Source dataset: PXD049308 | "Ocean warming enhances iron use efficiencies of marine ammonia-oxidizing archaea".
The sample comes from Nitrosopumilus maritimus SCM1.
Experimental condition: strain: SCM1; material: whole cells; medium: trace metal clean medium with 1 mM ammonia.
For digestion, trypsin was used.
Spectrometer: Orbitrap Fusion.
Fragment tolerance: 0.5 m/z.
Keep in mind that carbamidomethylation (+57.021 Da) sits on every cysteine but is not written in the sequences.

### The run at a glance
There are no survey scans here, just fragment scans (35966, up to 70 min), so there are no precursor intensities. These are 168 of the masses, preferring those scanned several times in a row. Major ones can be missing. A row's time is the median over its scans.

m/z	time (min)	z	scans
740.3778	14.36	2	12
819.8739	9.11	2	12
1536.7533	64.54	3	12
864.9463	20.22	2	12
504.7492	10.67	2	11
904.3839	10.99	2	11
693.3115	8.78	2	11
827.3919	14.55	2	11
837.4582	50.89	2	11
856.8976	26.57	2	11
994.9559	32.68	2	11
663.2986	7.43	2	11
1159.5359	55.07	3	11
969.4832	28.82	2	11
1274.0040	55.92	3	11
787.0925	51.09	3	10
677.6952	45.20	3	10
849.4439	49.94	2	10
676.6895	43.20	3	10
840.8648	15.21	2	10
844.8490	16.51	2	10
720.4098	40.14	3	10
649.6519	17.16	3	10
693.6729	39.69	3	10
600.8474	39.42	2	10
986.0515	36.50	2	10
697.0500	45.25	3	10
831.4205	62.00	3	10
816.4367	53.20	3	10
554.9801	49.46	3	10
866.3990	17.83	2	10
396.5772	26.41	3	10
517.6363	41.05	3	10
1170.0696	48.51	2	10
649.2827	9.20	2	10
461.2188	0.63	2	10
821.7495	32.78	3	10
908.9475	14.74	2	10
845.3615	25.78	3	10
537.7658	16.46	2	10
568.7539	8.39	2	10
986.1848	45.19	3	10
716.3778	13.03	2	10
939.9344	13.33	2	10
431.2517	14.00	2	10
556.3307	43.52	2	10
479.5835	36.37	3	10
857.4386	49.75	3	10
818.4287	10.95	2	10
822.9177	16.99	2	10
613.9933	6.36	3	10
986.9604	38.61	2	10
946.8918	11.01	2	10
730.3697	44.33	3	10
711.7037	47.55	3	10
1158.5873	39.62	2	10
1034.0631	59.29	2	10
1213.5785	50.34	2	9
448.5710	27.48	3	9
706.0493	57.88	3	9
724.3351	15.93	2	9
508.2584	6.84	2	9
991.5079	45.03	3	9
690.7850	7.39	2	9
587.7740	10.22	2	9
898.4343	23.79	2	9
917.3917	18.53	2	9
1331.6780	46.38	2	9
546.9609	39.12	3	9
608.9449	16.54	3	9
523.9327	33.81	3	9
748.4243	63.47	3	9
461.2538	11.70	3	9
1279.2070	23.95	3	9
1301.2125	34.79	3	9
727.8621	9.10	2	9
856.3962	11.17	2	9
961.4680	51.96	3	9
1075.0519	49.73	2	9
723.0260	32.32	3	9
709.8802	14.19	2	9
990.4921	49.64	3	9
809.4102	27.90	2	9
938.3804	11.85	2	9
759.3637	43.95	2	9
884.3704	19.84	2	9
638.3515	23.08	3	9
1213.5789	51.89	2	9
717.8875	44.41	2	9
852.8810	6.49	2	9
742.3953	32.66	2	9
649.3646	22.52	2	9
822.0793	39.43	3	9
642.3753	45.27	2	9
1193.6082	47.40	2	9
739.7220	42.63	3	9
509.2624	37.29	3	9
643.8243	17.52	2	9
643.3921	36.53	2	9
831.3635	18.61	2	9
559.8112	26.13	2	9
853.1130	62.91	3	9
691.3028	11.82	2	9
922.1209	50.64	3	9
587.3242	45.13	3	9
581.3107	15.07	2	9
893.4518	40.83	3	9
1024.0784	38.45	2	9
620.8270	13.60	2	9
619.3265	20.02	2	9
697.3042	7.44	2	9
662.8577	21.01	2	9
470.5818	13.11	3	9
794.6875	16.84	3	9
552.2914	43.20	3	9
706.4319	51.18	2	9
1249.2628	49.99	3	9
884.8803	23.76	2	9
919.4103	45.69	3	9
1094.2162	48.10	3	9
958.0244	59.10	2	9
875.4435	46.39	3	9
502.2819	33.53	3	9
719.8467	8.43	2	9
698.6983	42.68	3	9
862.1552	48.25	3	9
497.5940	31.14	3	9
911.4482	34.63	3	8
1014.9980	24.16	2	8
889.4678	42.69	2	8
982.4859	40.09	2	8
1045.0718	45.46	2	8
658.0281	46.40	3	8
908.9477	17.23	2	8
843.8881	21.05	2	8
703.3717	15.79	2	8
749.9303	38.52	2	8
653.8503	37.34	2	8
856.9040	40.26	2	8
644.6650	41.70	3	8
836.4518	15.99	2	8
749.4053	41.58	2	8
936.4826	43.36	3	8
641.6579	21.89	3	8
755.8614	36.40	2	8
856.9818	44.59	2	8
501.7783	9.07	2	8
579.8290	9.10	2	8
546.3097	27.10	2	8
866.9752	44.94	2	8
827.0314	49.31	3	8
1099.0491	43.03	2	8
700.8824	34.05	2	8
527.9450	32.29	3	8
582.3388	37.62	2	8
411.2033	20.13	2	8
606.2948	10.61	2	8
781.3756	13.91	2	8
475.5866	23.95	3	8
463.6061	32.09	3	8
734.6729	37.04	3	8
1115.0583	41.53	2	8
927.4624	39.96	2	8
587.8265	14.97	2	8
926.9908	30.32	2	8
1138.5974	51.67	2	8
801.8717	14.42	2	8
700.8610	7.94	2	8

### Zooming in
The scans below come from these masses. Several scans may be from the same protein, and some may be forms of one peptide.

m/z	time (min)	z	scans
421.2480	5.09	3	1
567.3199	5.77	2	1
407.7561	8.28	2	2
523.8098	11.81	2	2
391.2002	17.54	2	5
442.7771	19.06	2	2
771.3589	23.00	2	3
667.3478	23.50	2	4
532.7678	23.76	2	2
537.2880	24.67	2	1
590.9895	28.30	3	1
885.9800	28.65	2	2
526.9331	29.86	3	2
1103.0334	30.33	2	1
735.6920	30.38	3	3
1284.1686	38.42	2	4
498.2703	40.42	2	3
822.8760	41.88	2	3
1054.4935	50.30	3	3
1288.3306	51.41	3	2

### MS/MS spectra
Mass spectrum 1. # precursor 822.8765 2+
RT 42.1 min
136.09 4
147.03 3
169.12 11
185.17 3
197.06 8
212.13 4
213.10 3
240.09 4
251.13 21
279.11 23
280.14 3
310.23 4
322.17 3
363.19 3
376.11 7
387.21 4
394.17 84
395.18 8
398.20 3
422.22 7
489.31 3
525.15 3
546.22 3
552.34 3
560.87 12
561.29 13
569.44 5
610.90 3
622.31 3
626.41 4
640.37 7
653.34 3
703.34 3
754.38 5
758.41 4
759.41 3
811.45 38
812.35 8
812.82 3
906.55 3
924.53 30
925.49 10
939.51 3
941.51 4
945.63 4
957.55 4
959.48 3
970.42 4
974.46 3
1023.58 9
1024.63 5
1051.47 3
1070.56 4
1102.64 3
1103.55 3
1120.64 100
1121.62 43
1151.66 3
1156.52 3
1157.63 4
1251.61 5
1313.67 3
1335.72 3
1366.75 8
First choice: DYDMPVLGNAFGSMK
Confidence: firm, 99%
Source protein: UbiD family decarboxylase (Nmar_0555, A9A238)
Peak labels: 1120.64 y(11) | 394.17 b(3) | 1121.62 y(11) iso1 | 811.45 y(8) | 924.53 y(9) | 279.11 b(2) | 251.13 a(2) | 561.29 y(11)^2+ | 925.49 y(9) iso1 | 1023.58 y(10) | 395.18 b(3) iso1 | 812.35 y(8) iso1 | 1366.75 y(13) | 376.11 b(3)-18 | 422.22 y(4) | 640.37 y(6) | 1251.61 y(12) | 754.38 y(7) | 1024.63 y(10) iso1 | 569.44 y(5) | 136.09 imm(Y) | 626.41 y(12)^2+ | 1102.64 y(11)-18 | 703.34 b(6)-18 | 525.15 b(4) | 552.34 y(5)-17 | 147.03 y(1) | 906.55 y(9)-18

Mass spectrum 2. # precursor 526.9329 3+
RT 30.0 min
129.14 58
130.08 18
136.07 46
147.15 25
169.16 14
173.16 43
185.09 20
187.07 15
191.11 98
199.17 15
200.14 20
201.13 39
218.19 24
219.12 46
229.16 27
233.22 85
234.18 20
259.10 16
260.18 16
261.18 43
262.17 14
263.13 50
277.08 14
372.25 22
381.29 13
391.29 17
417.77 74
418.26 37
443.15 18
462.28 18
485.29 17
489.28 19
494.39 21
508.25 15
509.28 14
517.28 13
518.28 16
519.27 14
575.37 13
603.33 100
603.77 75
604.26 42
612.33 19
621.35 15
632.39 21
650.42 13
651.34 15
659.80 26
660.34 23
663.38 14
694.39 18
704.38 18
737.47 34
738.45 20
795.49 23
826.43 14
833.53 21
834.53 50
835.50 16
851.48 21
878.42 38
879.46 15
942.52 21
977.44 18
First choice: LFIPMVHEACYAK
Confidence: firm, 99%
Source protein: 3-hydroxybutyryl-CoA dehydrogenase (Nmar_1028, A9A3J2)
Peak labels: 603.33 y(10)^2+ | 191.11 y(3)^2+ | 233.22 a(2) | 129.14 y(1)-18 | 136.07 imm(Y) | 261.18 b(2) | 878.42 y(7) | 659.80 y(11)^2+ | 147.15 y(1) | 218.19 y(2) | 200.14 y(2)-18 | 489.28 y(8)^2+ or y(12)^3+ | 612.33 y(5) | 977.44 y(8) | 879.46 y(7) iso1 | 381.29 y(3)

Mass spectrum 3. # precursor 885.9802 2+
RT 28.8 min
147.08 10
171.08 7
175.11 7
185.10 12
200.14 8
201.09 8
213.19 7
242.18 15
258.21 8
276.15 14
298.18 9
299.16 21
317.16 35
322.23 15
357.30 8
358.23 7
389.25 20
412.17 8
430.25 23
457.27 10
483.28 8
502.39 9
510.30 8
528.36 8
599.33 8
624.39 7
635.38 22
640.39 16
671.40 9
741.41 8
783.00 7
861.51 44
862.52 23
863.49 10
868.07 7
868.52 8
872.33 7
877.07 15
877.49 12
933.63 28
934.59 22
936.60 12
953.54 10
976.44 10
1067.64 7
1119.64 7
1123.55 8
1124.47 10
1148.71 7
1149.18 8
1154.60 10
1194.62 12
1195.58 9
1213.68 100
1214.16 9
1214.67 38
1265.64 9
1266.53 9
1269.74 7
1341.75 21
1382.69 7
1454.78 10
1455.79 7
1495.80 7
First choice: STQIKPEELNEILEK
Confidence: firm, 99%
Source protein: HTH hxlR-type domain-containing protein (Nmar_0983, A9A3E7)
Peak labels: 1213.68 y(10) | 317.16 b(3) | 430.25 b(4) | 635.38 b(11)^2+ | 299.16 b(3)-18 | 1341.75 y(11) | 389.25 y(3) | 877.07 p-18^2+ | 276.15 y(2) | 1454.78 y(12) | 457.27 b(8)^2+ | 147.08 y(1) | 671.40 y(11)^2+ | 502.39 y(4) | 1123.55 b(10)-17 | 412.17 b(4)-18 | 258.21 y(2)-18 | 171.08 b(2)-18 | 1269.74 b(11) | 1455.79 y(12) iso1 | 1495.80 b(13) | 783.00 y(13)-18^2+ | 1382.69 b(12)

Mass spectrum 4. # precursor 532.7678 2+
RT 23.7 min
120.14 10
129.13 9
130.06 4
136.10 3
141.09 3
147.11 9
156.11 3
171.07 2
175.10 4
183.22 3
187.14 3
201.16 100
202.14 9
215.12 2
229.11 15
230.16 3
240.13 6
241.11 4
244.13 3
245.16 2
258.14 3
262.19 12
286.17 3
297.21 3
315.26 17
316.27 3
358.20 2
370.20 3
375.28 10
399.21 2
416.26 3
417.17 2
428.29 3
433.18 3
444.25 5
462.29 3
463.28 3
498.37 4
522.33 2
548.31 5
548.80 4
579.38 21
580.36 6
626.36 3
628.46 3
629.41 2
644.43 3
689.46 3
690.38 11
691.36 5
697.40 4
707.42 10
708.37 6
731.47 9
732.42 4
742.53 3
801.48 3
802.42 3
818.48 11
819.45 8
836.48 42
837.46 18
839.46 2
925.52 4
First choice: DIEQGFLDK
Confidence: firm, 99%
Source protein: 3-hydroxybutyryl-CoA dehydrogenase (Nmar_1028, A9A3J2)
Peak labels: 201.16 a(2) | 836.48 y(7) | 579.38 y(5) | 837.46 y(7) iso1 | 229.11 b(2) | 262.19 y(2) | 818.48 y(7)-18 | 690.38 b(6) | 375.28 y(3) | 707.42 y(6) | 120.14 imm(F) | 129.13 y(1)-18 | 147.11 y(1) | 580.36 y(5) iso1 | 691.36 b(6) iso1 | 689.46 y(6)-18 | 244.13 y(2)-18 | 522.33 y(4)

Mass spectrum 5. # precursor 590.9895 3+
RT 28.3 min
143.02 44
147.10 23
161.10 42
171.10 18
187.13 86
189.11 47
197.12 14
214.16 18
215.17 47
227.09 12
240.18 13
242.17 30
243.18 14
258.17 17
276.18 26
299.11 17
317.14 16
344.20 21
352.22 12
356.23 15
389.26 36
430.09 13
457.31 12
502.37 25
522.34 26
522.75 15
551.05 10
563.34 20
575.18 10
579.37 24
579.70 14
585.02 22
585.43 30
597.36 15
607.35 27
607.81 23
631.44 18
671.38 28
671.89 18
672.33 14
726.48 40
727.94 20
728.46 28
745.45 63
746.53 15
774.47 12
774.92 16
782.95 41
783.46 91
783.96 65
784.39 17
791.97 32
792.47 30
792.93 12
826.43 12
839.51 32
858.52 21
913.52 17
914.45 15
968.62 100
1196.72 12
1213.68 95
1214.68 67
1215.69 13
Same neutral mass as scan 3, at another charge. Shared peaks include that scan's b(3), b(8)^2+, y(1), y(2), y(3), y(4), y(10) and y(11)^2+.
First choice: STQIKPEELNEILEK
Confidence: firm, 99%
Source protein: HTH hxlR-type domain-containing protein (Nmar_0983, A9A3E7)
Peak labels: 1213.68 y(10) | 1214.68 y(10) iso1 | 745.45 y(6) | 189.11 b(2) | 161.10 a(2) | 389.26 y(3) | 791.97 y(13)^2+ | 671.38 y(11)^2+ | 607.35 y(10)^2+ | 276.18 y(2) | 502.37 y(4) | 147.10 y(1) | 585.02 p-18^3+ | 858.52 y(7) | 727.94 y(12)^2+ | 631.44 y(5) | 171.10 b(2)-18 | 913.52 b(8) | 258.17 y(2)-18 | 299.11 b(3)-18 | 317.14 b(3) | 746.53 y(6) iso1 | 457.31 b(8)^2+

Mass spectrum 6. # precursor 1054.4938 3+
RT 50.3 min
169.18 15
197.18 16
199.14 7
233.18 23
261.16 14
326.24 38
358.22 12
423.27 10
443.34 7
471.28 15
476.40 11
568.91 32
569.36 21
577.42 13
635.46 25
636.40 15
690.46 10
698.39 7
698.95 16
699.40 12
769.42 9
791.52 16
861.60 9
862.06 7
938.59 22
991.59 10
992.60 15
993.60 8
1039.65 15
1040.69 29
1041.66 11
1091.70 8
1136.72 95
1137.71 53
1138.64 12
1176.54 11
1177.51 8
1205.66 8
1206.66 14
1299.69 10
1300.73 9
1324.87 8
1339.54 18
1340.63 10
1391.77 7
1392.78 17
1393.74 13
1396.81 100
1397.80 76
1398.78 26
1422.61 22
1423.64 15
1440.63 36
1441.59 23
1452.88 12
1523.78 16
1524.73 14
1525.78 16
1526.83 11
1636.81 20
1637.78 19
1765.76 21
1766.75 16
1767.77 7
First choice: DEGPFGDHTGYYTPVEPYPTFTLTGIMR
Confidence: firm, 99%
Source protein: UbiD family decarboxylase (Nmar_0555, A9A238)
Peak labels: 1396.81 y(12) | 1136.72 y(10) | 1397.80 y(12) iso1 | 1137.71 y(10) iso1 | 1440.63 b(13) | 568.91 y(10)^2+ | 1441.59 b(13) iso1 | 1422.61 b(13)-18 | 938.59 y(8) | 1765.76 b(16) | 1636.81 b(15) | 1637.78 b(15) iso1 | 1339.54 b(12) | 1766.75 b(16) iso1 | 1525.78 y(13) | 698.95 y(12)^2+ | 791.52 y(7) | 1523.78 y(27)^2+ | 1423.64 b(13)-18 iso1 | 1039.65 y(9) | 577.42 y(5) | 1526.83 y(13) iso1 | 1176.54 b(11) | 476.40 y(4) | 690.46 y(6) | 1299.69 y(11) | 1340.63 b(12) iso1 | 769.42 b(14)^2+ | 861.60 y(15)^2+ | 1300.73 y(11) iso1 | 1177.51 b(11) iso1

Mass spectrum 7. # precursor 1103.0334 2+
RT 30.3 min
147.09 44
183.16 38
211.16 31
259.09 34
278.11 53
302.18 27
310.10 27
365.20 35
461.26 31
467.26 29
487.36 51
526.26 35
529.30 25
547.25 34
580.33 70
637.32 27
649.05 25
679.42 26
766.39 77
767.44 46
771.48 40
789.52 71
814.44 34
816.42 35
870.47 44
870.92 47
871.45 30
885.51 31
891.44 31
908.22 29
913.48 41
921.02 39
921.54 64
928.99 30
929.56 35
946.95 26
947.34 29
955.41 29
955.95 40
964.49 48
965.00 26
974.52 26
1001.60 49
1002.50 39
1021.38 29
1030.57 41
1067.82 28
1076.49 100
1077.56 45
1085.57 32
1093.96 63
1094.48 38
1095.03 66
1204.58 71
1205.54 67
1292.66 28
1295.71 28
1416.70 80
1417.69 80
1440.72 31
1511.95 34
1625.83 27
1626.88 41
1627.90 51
First choice: LAEEHGEFYKPDPLLTSMQ
Confidence: firm, 99%
Source protein: 3-hydroxybutyryl-CoA dehydrogenase (Nmar_1028, A9A3J2)
Peak labels: 1076.49 b(9) | 1416.70 b(12) | 1417.69 b(12) iso1 | 766.39 b(7) | 1204.58 b(10) | 789.52 y(7) | 580.33 b(5) | 1205.54 b(10) iso1 | 1093.96 p-18^2+ | 278.11 y(2) | 1627.90 b(14) iso1 | 1001.60 y(9) | 964.49 b(17)^2+ | 767.44 b(7) iso1 | 1077.56 b(9) iso1 | 870.47 b(15)^2+ | 147.09 y(1) | 913.48 b(8) | 1626.88 b(14) | 1002.50 y(9) iso1 | 921.02 b(16)^2+ | 365.20 y(3) | 885.51 a(8) | 1292.66 y(11) | 637.32 b(6) | 1625.83 y(14)

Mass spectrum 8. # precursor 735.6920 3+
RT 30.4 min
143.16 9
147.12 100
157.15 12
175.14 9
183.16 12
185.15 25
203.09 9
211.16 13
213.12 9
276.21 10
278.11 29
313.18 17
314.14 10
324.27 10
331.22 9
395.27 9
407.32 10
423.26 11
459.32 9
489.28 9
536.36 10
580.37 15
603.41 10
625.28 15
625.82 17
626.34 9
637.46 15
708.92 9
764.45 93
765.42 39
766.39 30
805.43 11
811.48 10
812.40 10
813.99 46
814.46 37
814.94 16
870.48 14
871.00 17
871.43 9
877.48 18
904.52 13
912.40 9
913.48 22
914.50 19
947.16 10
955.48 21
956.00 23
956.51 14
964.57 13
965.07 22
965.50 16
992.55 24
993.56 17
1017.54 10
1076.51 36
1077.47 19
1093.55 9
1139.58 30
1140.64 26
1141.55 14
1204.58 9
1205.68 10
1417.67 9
The same neutral mass as scan 7, in a different charge state and at about the same time. Shared peaks include scan 7's b(5), b(8), b(9), b(10), b(15)^2+, b(17)^2+, y(1) and y(2).
First choice: LAEEHGEFYKPDPLLTSMQ
Confidence: firm, 99%
Source protein: 3-hydroxybutyryl-CoA dehydrogenase (Nmar_1028, A9A3J2)
Peak labels: 147.12 y(1) | 1076.51 b(9) | 278.11 y(2) | 185.15 b(2) | 913.48 b(8) | 955.48 b(17)-18^2+ | 1077.47 b(9) iso1 | 637.46 b(6) or b(17)-18^3+ | 580.37 b(5) | 870.48 b(15)^2+ | 904.52 y(8) | 964.57 b(17)^2+ | 157.15 a(2) | 1204.58 b(10) | 708.92 b(12)^2+

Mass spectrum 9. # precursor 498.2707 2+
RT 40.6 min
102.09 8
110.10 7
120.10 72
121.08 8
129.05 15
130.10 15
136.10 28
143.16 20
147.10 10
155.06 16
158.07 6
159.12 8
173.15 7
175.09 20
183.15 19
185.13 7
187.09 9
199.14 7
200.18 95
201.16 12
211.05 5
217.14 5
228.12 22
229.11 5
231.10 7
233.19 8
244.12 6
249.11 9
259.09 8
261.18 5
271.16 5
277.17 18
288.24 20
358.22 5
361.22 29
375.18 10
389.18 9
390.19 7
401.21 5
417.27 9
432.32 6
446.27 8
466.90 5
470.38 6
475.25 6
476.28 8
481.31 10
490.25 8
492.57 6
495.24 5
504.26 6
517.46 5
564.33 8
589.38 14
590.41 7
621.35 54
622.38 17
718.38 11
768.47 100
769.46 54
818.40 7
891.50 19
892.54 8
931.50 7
First choice: NLFGFEIR
Confidence: firm, 99%
Source protein: Glyoxalase/bleomycin resistance protein/dioxygenase (Nmar_0389, A9A586)
Peak labels: 768.47 y(6) | 200.18 a(2) | 120.10 imm(F) | 621.35 y(5) | 769.46 y(6) iso1 | 228.12 b(2) | 175.09 y(1) | 288.24 y(2) | 622.38 y(5) iso1 | 375.18 b(3) | 417.27 y(3) | 564.33 y(4) | 432.32 b(4) | 158.07 y(1)-17 | 271.16 y(2)-17 | 358.22 b(3)-17 | 211.05 b(2)-17

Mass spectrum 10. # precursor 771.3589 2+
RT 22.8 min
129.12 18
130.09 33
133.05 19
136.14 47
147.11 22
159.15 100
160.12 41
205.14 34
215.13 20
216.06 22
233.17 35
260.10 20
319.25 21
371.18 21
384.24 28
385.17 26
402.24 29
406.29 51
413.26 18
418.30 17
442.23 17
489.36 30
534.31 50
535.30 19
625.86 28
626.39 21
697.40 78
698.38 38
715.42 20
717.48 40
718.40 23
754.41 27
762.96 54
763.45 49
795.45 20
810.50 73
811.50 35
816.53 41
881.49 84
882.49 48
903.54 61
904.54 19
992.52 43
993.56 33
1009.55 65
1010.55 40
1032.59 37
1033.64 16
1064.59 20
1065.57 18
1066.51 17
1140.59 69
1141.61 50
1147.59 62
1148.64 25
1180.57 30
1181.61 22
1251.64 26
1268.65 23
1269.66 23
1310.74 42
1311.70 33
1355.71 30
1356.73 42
First choice: WSQMQALYQSGDK
Confidence: firm, 99%
Source protein: HTH hxlR-type domain-containing protein (Nmar_0983, A9A3E7)
Peak labels: 881.49 y(8) | 697.40 y(6) | 810.50 y(7) | 1140.59 y(10) | 1009.55 y(9) | 406.29 y(4) | 534.31 y(5) | 1141.61 y(10) iso1 | 882.49 y(8) iso1 | 136.14 imm(Y) | 1010.55 y(9) iso1 | 698.38 y(6) iso1 | 811.50 y(7) iso1 | 1355.71 y(12) | 402.24 b(3) | 625.86 y(11)-18^2+ | 384.24 b(3)-18 | 1251.64 y(11)-17 | 1268.65 y(11) | 147.11 y(1) | 319.25 y(3) | 715.42 b(6)-17 | 535.30 y(5) iso1 | 129.12 y(1)-18

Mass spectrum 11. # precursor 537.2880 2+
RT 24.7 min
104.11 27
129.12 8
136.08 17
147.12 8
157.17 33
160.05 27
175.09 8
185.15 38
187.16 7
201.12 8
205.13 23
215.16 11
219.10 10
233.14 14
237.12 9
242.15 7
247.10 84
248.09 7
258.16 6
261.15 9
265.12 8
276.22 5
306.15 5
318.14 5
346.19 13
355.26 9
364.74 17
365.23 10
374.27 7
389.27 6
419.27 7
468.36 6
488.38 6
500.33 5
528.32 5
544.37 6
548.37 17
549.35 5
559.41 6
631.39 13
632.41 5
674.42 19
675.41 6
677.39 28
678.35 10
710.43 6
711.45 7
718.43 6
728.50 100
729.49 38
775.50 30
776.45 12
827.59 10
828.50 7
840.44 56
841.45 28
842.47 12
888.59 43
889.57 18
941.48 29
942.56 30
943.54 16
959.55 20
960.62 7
First choice: MDVPSGLLNK
Confidence: firm, 99%
Source protein: UbiD family decarboxylase (Nmar_0555, A9A238)
Peak labels: 728.50 y(7) | 247.10 b(2) | 729.49 y(7) iso1 | 942.56 y(9) | 364.74 y(7)^2+ | 943.54 y(9) iso1 | 631.39 y(6) | 346.19 b(3) | 219.10 a(2) | 827.59 y(8) | 261.15 y(2) | 147.12 y(1) | 129.12 y(1)-18 | 374.27 y(3) | 711.45 y(7)-17 | 544.37 y(5) | 710.43 y(7)-18 | 528.32 p-18^2+ | 318.14 a(3) | 632.41 y(6) iso1

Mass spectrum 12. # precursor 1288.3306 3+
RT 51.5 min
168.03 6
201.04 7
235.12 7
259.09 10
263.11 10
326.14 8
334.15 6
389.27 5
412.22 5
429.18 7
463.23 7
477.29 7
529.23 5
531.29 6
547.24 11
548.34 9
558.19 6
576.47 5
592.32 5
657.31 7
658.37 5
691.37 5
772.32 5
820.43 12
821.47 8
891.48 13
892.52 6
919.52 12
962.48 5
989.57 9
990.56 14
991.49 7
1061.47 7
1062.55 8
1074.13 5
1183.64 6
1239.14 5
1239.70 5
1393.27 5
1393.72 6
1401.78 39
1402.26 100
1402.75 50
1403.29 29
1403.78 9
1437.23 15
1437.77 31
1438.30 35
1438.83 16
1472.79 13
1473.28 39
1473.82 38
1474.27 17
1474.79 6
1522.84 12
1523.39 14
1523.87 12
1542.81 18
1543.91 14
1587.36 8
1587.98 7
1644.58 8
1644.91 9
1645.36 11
First choice: VYAELDEVAAPEVIFASNTSTLPITEIANTTSRPDK
Confidence: good, 90%
Source protein: 3-hydroxybutyryl-CoA dehydrogenase (Nmar_1028, A9A3J2)
Peak labels: 1401.78 y(26)^2+ | 1542.81 y(14) | 1437.23 y(27)^2+ | 990.56 b(9) | 1543.91 y(14) iso1 | 891.48 a(8) | 1472.79 y(28)^2+ | 820.43 b(7) | 919.52 b(8) | 263.11 b(2) | 989.57 y(9) | 821.47 b(7) iso1 | 1644.58 y(31)^2+ | 235.12 a(2) | 991.49 b(9) iso1 | 463.23 b(4) | 1061.47 b(10) | 334.15 b(3) | 531.29 b(10)^2+ | 691.37 b(6) | 1239.14 y(23)^2+ | 576.47 b(5)

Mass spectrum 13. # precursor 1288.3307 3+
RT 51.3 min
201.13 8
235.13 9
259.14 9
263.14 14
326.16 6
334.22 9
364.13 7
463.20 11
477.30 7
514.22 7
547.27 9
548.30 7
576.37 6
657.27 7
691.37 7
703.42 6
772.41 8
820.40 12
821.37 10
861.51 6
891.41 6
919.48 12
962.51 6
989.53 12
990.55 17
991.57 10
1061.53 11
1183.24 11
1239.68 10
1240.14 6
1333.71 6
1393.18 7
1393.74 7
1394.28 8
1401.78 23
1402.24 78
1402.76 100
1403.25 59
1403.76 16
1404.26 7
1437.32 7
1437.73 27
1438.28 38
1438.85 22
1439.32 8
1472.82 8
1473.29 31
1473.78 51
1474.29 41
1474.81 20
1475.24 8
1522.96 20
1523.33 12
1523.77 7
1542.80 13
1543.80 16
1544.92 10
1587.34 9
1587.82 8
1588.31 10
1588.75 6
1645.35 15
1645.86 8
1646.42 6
Same precursor as scan 12 and at about the same time. Shared peaks include that scan's b(8), b(9), b(10), y(9), y(14), y(26)^2+, y(27)^2+ and y(28)^2+.
First choice: VYAELDEVAAPEVIFASNTSTLPITEIANTTSRPDK
Confidence: good, 90%
Source protein: 3-hydroxybutyryl-CoA dehydrogenase (Nmar_1028, A9A3J2)
Peak labels: 1401.78 y(26)^2+ | 990.55 b(9) | 263.14 b(2) | 1542.80 y(14) | 820.40 b(7) | 919.48 b(8) | 989.53 y(9) | 1061.53 b(10) | 463.20 b(4) | 991.57 b(9) iso1 | 334.22 b(3) | 235.13 a(2) | 772.41 y(14)^2+ | 1472.82 y(28)^2+ | 1437.32 y(27)^2+ | 691.37 b(6) | 962.51 a(9) | 576.37 b(5) | 891.41 a(8) | 703.42 y(6)

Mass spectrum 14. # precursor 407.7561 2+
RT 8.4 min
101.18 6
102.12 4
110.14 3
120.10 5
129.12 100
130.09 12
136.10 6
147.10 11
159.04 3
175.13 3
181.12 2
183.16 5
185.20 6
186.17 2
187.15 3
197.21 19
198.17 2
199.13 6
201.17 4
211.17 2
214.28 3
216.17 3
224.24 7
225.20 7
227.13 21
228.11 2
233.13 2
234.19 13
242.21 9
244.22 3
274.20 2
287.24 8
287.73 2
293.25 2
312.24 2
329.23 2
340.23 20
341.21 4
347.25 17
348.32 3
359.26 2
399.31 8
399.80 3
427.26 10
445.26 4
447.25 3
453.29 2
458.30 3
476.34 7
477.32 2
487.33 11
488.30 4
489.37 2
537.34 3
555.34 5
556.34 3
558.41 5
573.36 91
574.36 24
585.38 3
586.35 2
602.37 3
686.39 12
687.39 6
First choice: KLPELSK
Confidence: firm, 99%
Source protein: UbiD family decarboxylase (Nmar_0555, A9A238)
Peak labels: 129.12 y(1)-18 | 573.36 y(5) | 574.36 y(5) iso1 | 347.25 y(3) | 234.19 y(2) | 686.39 y(6) | 147.10 y(1) | 242.21 b(2) | 287.24 y(5)^2+ | 225.20 b(2)-17 | 476.34 y(4) | 224.24 b(2)-18 | 687.39 y(6) iso1 | 101.18 a(1) | 555.34 y(5)-18 | 216.17 y(2)-18 | 214.28 a(2) | 458.30 y(4)-18 | 329.23 y(3)-18 | 477.32 y(4) iso1

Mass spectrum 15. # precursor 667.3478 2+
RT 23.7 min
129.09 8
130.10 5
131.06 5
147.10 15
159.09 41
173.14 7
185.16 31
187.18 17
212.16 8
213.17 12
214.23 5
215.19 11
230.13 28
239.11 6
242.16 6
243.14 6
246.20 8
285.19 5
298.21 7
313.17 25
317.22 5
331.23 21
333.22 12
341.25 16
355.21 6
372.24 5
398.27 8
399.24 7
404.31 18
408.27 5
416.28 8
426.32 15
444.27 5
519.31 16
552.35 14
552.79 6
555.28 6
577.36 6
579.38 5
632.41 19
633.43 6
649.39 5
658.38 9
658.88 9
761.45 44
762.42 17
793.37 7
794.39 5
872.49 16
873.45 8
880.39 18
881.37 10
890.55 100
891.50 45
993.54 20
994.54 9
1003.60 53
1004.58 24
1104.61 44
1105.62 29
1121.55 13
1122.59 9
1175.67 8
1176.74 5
First choice: TGATLEEIDSAVK
Confidence: firm, 99%
Source protein: 3-hydroxybutyryl-CoA dehydrogenase (Nmar_1028, A9A3J2)
Peak labels: 890.55 y(8) | 1003.60 y(9) | 891.50 y(8) iso1 | 761.45 y(7) | 1104.61 y(10) | 159.09 b(2) | 1105.62 y(10) iso1 | 230.13 b(3) | 313.17 b(4)-18 | 1004.58 y(9) iso1 | 331.23 b(4) | 632.41 y(6) | 404.31 y(4) | 762.42 y(7) iso1 | 872.49 y(8)-18 | 519.31 y(5) | 426.32 b(5)-18 | 147.10 y(1) | 213.17 b(3)-17 | 658.38 p-18^2+ | 212.16 b(3)-18 | 246.20 y(2) | 1175.67 y(11) | 129.09 y(1)-18 | 416.28 a(5) | 552.79 y(10)^2+ | 555.28 b(6)-18 | 633.43 y(6) iso1 | 317.22 y(3) | 579.38 y(11)-18^2+ | 1176.74 y(11) iso1 | 444.27 b(5) | 372.24 y(7)-18^2+

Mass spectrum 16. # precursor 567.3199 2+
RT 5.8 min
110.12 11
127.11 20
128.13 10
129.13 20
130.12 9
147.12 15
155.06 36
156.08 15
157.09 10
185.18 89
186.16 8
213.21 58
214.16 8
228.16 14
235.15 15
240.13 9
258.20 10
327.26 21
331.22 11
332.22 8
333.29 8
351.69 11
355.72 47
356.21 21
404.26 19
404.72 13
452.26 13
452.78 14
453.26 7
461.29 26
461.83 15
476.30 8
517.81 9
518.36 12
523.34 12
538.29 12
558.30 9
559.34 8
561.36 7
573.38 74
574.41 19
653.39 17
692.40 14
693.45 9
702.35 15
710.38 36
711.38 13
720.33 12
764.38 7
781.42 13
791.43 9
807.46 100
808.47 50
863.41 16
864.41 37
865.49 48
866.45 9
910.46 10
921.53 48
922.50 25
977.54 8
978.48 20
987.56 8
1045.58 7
First choice: VINPHPTVEK
Confidence: firm, 99%
Source protein: 3-hydroxybutyryl-CoA dehydrogenase (Nmar_1028, A9A3J2)
Peak labels: 807.46 y(7) | 185.18 a(2) | 573.38 y(5) | 213.21 b(2) | 808.47 y(7) iso1 | 921.53 y(8) | 355.72 y(6)^2+ | 710.38 y(6) | 461.29 y(8)^2+ | 922.50 y(8) iso1 | 327.26 b(3) | 129.13 y(1)-18 | 574.41 y(5) iso1 | 404.26 y(7)^2+ | 147.12 y(1) | 692.40 y(6)-18 | 711.38 y(6) iso1 | 110.12 imm(H) | 258.20 y(2)-18 | 558.30 p-18^2+ | 517.81 y(9)^2+ | 476.30 y(4) | 987.56 b(9) | 561.36 b(5)

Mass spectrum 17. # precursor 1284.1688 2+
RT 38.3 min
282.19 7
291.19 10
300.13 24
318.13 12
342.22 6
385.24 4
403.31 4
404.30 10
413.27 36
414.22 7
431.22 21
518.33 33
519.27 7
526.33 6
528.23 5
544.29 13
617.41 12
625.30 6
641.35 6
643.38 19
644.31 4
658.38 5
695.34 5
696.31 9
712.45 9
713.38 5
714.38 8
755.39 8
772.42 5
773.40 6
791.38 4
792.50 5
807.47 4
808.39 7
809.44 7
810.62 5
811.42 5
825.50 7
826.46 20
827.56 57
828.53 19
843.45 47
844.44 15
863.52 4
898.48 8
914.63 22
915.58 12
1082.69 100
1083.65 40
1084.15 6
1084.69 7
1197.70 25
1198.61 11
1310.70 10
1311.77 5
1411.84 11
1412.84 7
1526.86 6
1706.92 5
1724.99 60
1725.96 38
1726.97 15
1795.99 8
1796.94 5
First choice: DTTIINNAPTDTLDPASPLVNLGSK
Confidence: firm, 99%
Source protein: UbiD family decarboxylase (Nmar_0555, A9A238)
Peak labels: 1082.69 y(11) | 1724.99 y(17) | 827.56 y(8) | 843.45 b(8) | 1083.65 y(11) iso1 | 1725.96 y(17) iso1 | 413.27 b(4)-18 | 518.33 y(5) | 1197.70 y(12) | 300.13 b(3)-18 | 914.63 y(9) | 431.22 b(4) | 826.46 b(8)-17 | 828.53 y(8) iso1 | 844.44 b(8) iso1 | 544.29 b(5) | 915.58 y(9) iso1 | 617.41 y(6) | 318.13 b(3) | 1198.61 y(12) iso1 | 1411.84 y(14) | 404.30 y(4) | 291.19 y(3) | 1310.70 y(13) | 712.45 y(7)-18 | 755.39 b(7)-17 | 1795.99 y(18) | 898.48 y(18)^2+ | 519.27 y(5) iso1 | 825.50 b(8)-18 | 1412.84 y(14) iso1 | 1526.86 y(15) | 641.35 b(6)-17 | 526.33 b(5)-18 | 772.42 b(7) | 1796.94 y(18) iso1 | 1311.77 y(13) iso1 | 1706.92 y(17)-18 | 658.38 b(6) | 403.31 a(4)

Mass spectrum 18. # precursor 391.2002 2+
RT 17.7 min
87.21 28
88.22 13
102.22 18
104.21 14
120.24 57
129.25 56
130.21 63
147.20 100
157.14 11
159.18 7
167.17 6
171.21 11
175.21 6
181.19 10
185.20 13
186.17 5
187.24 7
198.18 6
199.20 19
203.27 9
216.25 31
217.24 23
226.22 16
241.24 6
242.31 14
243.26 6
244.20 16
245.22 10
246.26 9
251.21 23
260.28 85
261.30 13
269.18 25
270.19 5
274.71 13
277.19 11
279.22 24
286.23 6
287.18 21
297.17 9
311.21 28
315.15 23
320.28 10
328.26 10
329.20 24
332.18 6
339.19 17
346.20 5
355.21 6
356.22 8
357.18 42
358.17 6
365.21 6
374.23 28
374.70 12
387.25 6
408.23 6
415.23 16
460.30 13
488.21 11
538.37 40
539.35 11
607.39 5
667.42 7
First choice: MTASFPK
Confidence: good, 90%
Source protein: UbiD family decarboxylase (Nmar_0555, A9A238)
Peak labels: 147.20 y(1) | 120.24 imm(F) | 129.25 y(1)-18 | 538.37 b(5) | 244.20 y(2) | 226.22 y(2)-18 | 460.30 y(4)-18 | 539.35 b(5) iso1 | 286.23 b(3)-18 | 607.39 a(6)

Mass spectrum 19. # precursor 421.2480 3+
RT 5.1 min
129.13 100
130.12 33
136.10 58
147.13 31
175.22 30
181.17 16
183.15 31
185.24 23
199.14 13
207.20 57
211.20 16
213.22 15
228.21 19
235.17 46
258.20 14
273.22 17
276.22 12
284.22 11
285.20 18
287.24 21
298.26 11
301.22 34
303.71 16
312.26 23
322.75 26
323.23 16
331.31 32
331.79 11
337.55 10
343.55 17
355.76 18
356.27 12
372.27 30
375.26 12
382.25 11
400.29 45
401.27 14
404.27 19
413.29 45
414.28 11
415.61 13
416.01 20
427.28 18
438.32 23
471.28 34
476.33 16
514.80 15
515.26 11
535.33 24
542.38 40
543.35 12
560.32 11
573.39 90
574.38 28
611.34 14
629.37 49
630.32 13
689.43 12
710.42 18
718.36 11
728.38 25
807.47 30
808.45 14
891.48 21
Compared with scan 16, the neutral mass is about 128.10 Da heavier. The peaks in common include that scan's y(1), y(4), y(5), y(6), y(6)^2+, y(7) and y(7)^2+. Moved by the same mass: scan 16's b(5) to 689.43 (b(6) here).
First choice: KVINPHPTVEK
Confidence: firm, 99%
Source protein: 3-hydroxybutyryl-CoA dehydrogenase (Nmar_1028, A9A3J2)
Peak labels: 129.13 y(1)-18 | 573.39 y(5) | 147.13 y(1) | 807.47 y(7) | 574.38 y(5) iso1 | 438.32 b(4)-17 | 287.24 y(5)^2+ | 404.27 y(7)^2+ | 228.21 b(2) | 710.42 y(6) | 355.76 y(6)^2+ | 476.33 y(4) | 323.23 b(3)-18 | 211.20 b(2)-17 | 258.20 y(2)-18 | 808.45 y(7) iso1 | 415.61 p-18^3+ | 375.26 y(3) | 276.22 y(2) | 689.43 b(6)

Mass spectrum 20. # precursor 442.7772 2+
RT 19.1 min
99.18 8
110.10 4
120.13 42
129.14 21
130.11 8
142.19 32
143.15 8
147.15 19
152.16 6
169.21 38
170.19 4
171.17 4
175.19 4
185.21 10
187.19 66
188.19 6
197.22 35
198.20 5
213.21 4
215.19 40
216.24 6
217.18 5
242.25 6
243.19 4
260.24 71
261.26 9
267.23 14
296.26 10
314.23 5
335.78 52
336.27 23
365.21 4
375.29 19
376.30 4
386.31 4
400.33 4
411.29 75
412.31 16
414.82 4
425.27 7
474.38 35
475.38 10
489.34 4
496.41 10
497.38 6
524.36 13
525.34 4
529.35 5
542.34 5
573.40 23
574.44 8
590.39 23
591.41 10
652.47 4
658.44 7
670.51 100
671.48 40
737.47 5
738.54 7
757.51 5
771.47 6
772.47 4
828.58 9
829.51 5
First choice: ITPVVDLK
Confidence: firm, 99%
Source protein: 3-hydroxybutyryl-CoA dehydrogenase (Nmar_1028, A9A3J2)
Peak labels: 670.51 y(6) | 411.29 b(4) | 260.24 y(2) | 187.19 a(2) | 335.78 y(6)^2+ | 215.19 b(2) | 671.48 y(6) iso1 | 197.22 b(2)-18 | 474.38 y(4) | 573.40 y(5) | 129.14 y(1)-18 | 147.15 y(1) | 375.29 y(3) | 412.31 b(4) iso1 | 475.38 y(4) iso1 | 574.44 y(5) iso1 | 738.54 b(7) | 242.25 y(2)-18 | 771.47 y(7) | 652.47 y(6)-18 | 386.31 y(7)^2+ | 376.30 y(3) iso1

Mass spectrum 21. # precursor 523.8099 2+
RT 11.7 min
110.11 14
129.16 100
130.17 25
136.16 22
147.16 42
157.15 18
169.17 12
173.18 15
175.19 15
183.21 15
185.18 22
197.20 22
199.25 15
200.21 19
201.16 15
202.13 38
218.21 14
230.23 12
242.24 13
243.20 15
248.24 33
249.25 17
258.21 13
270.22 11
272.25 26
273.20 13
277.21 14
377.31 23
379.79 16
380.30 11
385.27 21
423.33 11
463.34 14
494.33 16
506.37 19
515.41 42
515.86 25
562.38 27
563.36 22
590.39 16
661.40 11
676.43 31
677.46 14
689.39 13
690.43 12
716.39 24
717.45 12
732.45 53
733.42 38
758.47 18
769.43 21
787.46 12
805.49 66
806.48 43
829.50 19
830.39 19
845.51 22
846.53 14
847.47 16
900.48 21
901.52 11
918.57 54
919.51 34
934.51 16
First choice: KIELSVTEK
Confidence: firm, 99%
Source protein: HTH hxlR-type domain-containing protein (Nmar_0983, A9A3E7)
Peak labels: 129.16 y(1)-18 | 805.49 y(7) | 918.57 y(8) | 806.48 y(7) iso1 | 147.16 y(1) | 919.51 y(8) iso1 | 676.43 y(6) | 377.31 y(3) | 563.36 y(5) | 900.48 b(8) | 677.46 y(6) iso1 | 258.21 y(2)-18 | 242.24 b(2) | 787.46 y(7)-18

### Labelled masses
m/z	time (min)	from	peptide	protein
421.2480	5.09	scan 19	KVINPHPTVEK	3-hydroxybutyryl-CoA dehydrogenase (A9A3J2)
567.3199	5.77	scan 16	VINPHPTVEK	3-hydroxybutyryl-CoA dehydrogenase (A9A3J2)
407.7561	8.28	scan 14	KLPELSK	UbiD family decarboxylase (A9A238)
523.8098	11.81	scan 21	KIELSVTEK	HTH hxlR-type domain-containing protein (A9A3E7)
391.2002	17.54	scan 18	MTASFPK	UbiD family decarboxylase (A9A238)
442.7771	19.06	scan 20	ITPVVDLK	3-hydroxybutyryl-CoA dehydrogenase (A9A3J2)
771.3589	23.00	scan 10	WSQMQALYQSGDK	HTH hxlR-type domain-containing protein (A9A3E7)
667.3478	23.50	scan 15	TGATLEEIDSAVK	3-hydroxybutyryl-CoA dehydrogenase (A9A3J2)
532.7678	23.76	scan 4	DIEQGFLDK	3-hydroxybutyryl-CoA dehydrogenase (A9A3J2)
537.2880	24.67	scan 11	MDVPSGLLNK	UbiD family decarboxylase (A9A238)
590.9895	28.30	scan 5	STQIKPEELNEILEK	HTH hxlR-type domain-containing protein (A9A3E7)
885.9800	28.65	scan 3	STQIKPEELNEILEK	HTH hxlR-type domain-containing protein (A9A3E7)
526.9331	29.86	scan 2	LFIPMVHEACYAK	3-hydroxybutyryl-CoA dehydrogenase (A9A3J2)
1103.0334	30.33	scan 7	LAEEHGEFYKPDPLLTSMQ	3-hydroxybutyryl-CoA dehydrogenase (A9A3J2)
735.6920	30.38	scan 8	LAEEHGEFYKPDPLLTSMQ	3-hydroxybutyryl-CoA dehydrogenase (A9A3J2)
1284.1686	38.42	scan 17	DTTIINNAPTDTLDPASPLVNLGSK	UbiD family decarboxylase (A9A238)
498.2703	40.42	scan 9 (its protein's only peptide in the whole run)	NLFGFEIR	Glyoxalase/bleomycin resistance protein/dioxygenase (A9A586) (rests on one peptide)
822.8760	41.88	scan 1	DYDMPVLGNAFGSMK	UbiD family decarboxylase (A9A238)
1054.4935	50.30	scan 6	DEGPFGDHTGYYTPVEPYPTFTLTGIMR	UbiD family decarboxylase (A9A238)
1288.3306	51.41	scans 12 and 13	VYAELDEVAAPEVIFASNTSTLPITEIANTTSRPDK	3-hydroxybutyryl-CoA dehydrogenase (A9A3J2)

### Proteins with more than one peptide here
- Scans 1, 6, 11, 14, 17 and 18: 6 peptides of UbiD family decarboxylase (Nmar_0555, A9A238). These scans cover residues 54-68, 92-101, 104-117, 274-301 and 415-439 of its 480 residues.
- Scans 2, 4, 7, 8, 12, 13, 15, 16, 19 and 20: 8 peptides of 3-hydroxybutyryl-CoA dehydrogenase (Nmar_1028, A9A3J2). These scans cover residues 33-41, 71-78, 101-136, 194-206, 209-221, 255-265 and 361-379 of its 379 residues.
- Scans 3, 5, 10 and 21: 3 peptides of HTH hxlR-type domain-containing protein (Nmar_0983, A9A3E7). These scans cover residues 27-41, 60-68 and 84-96 of its 173 residues.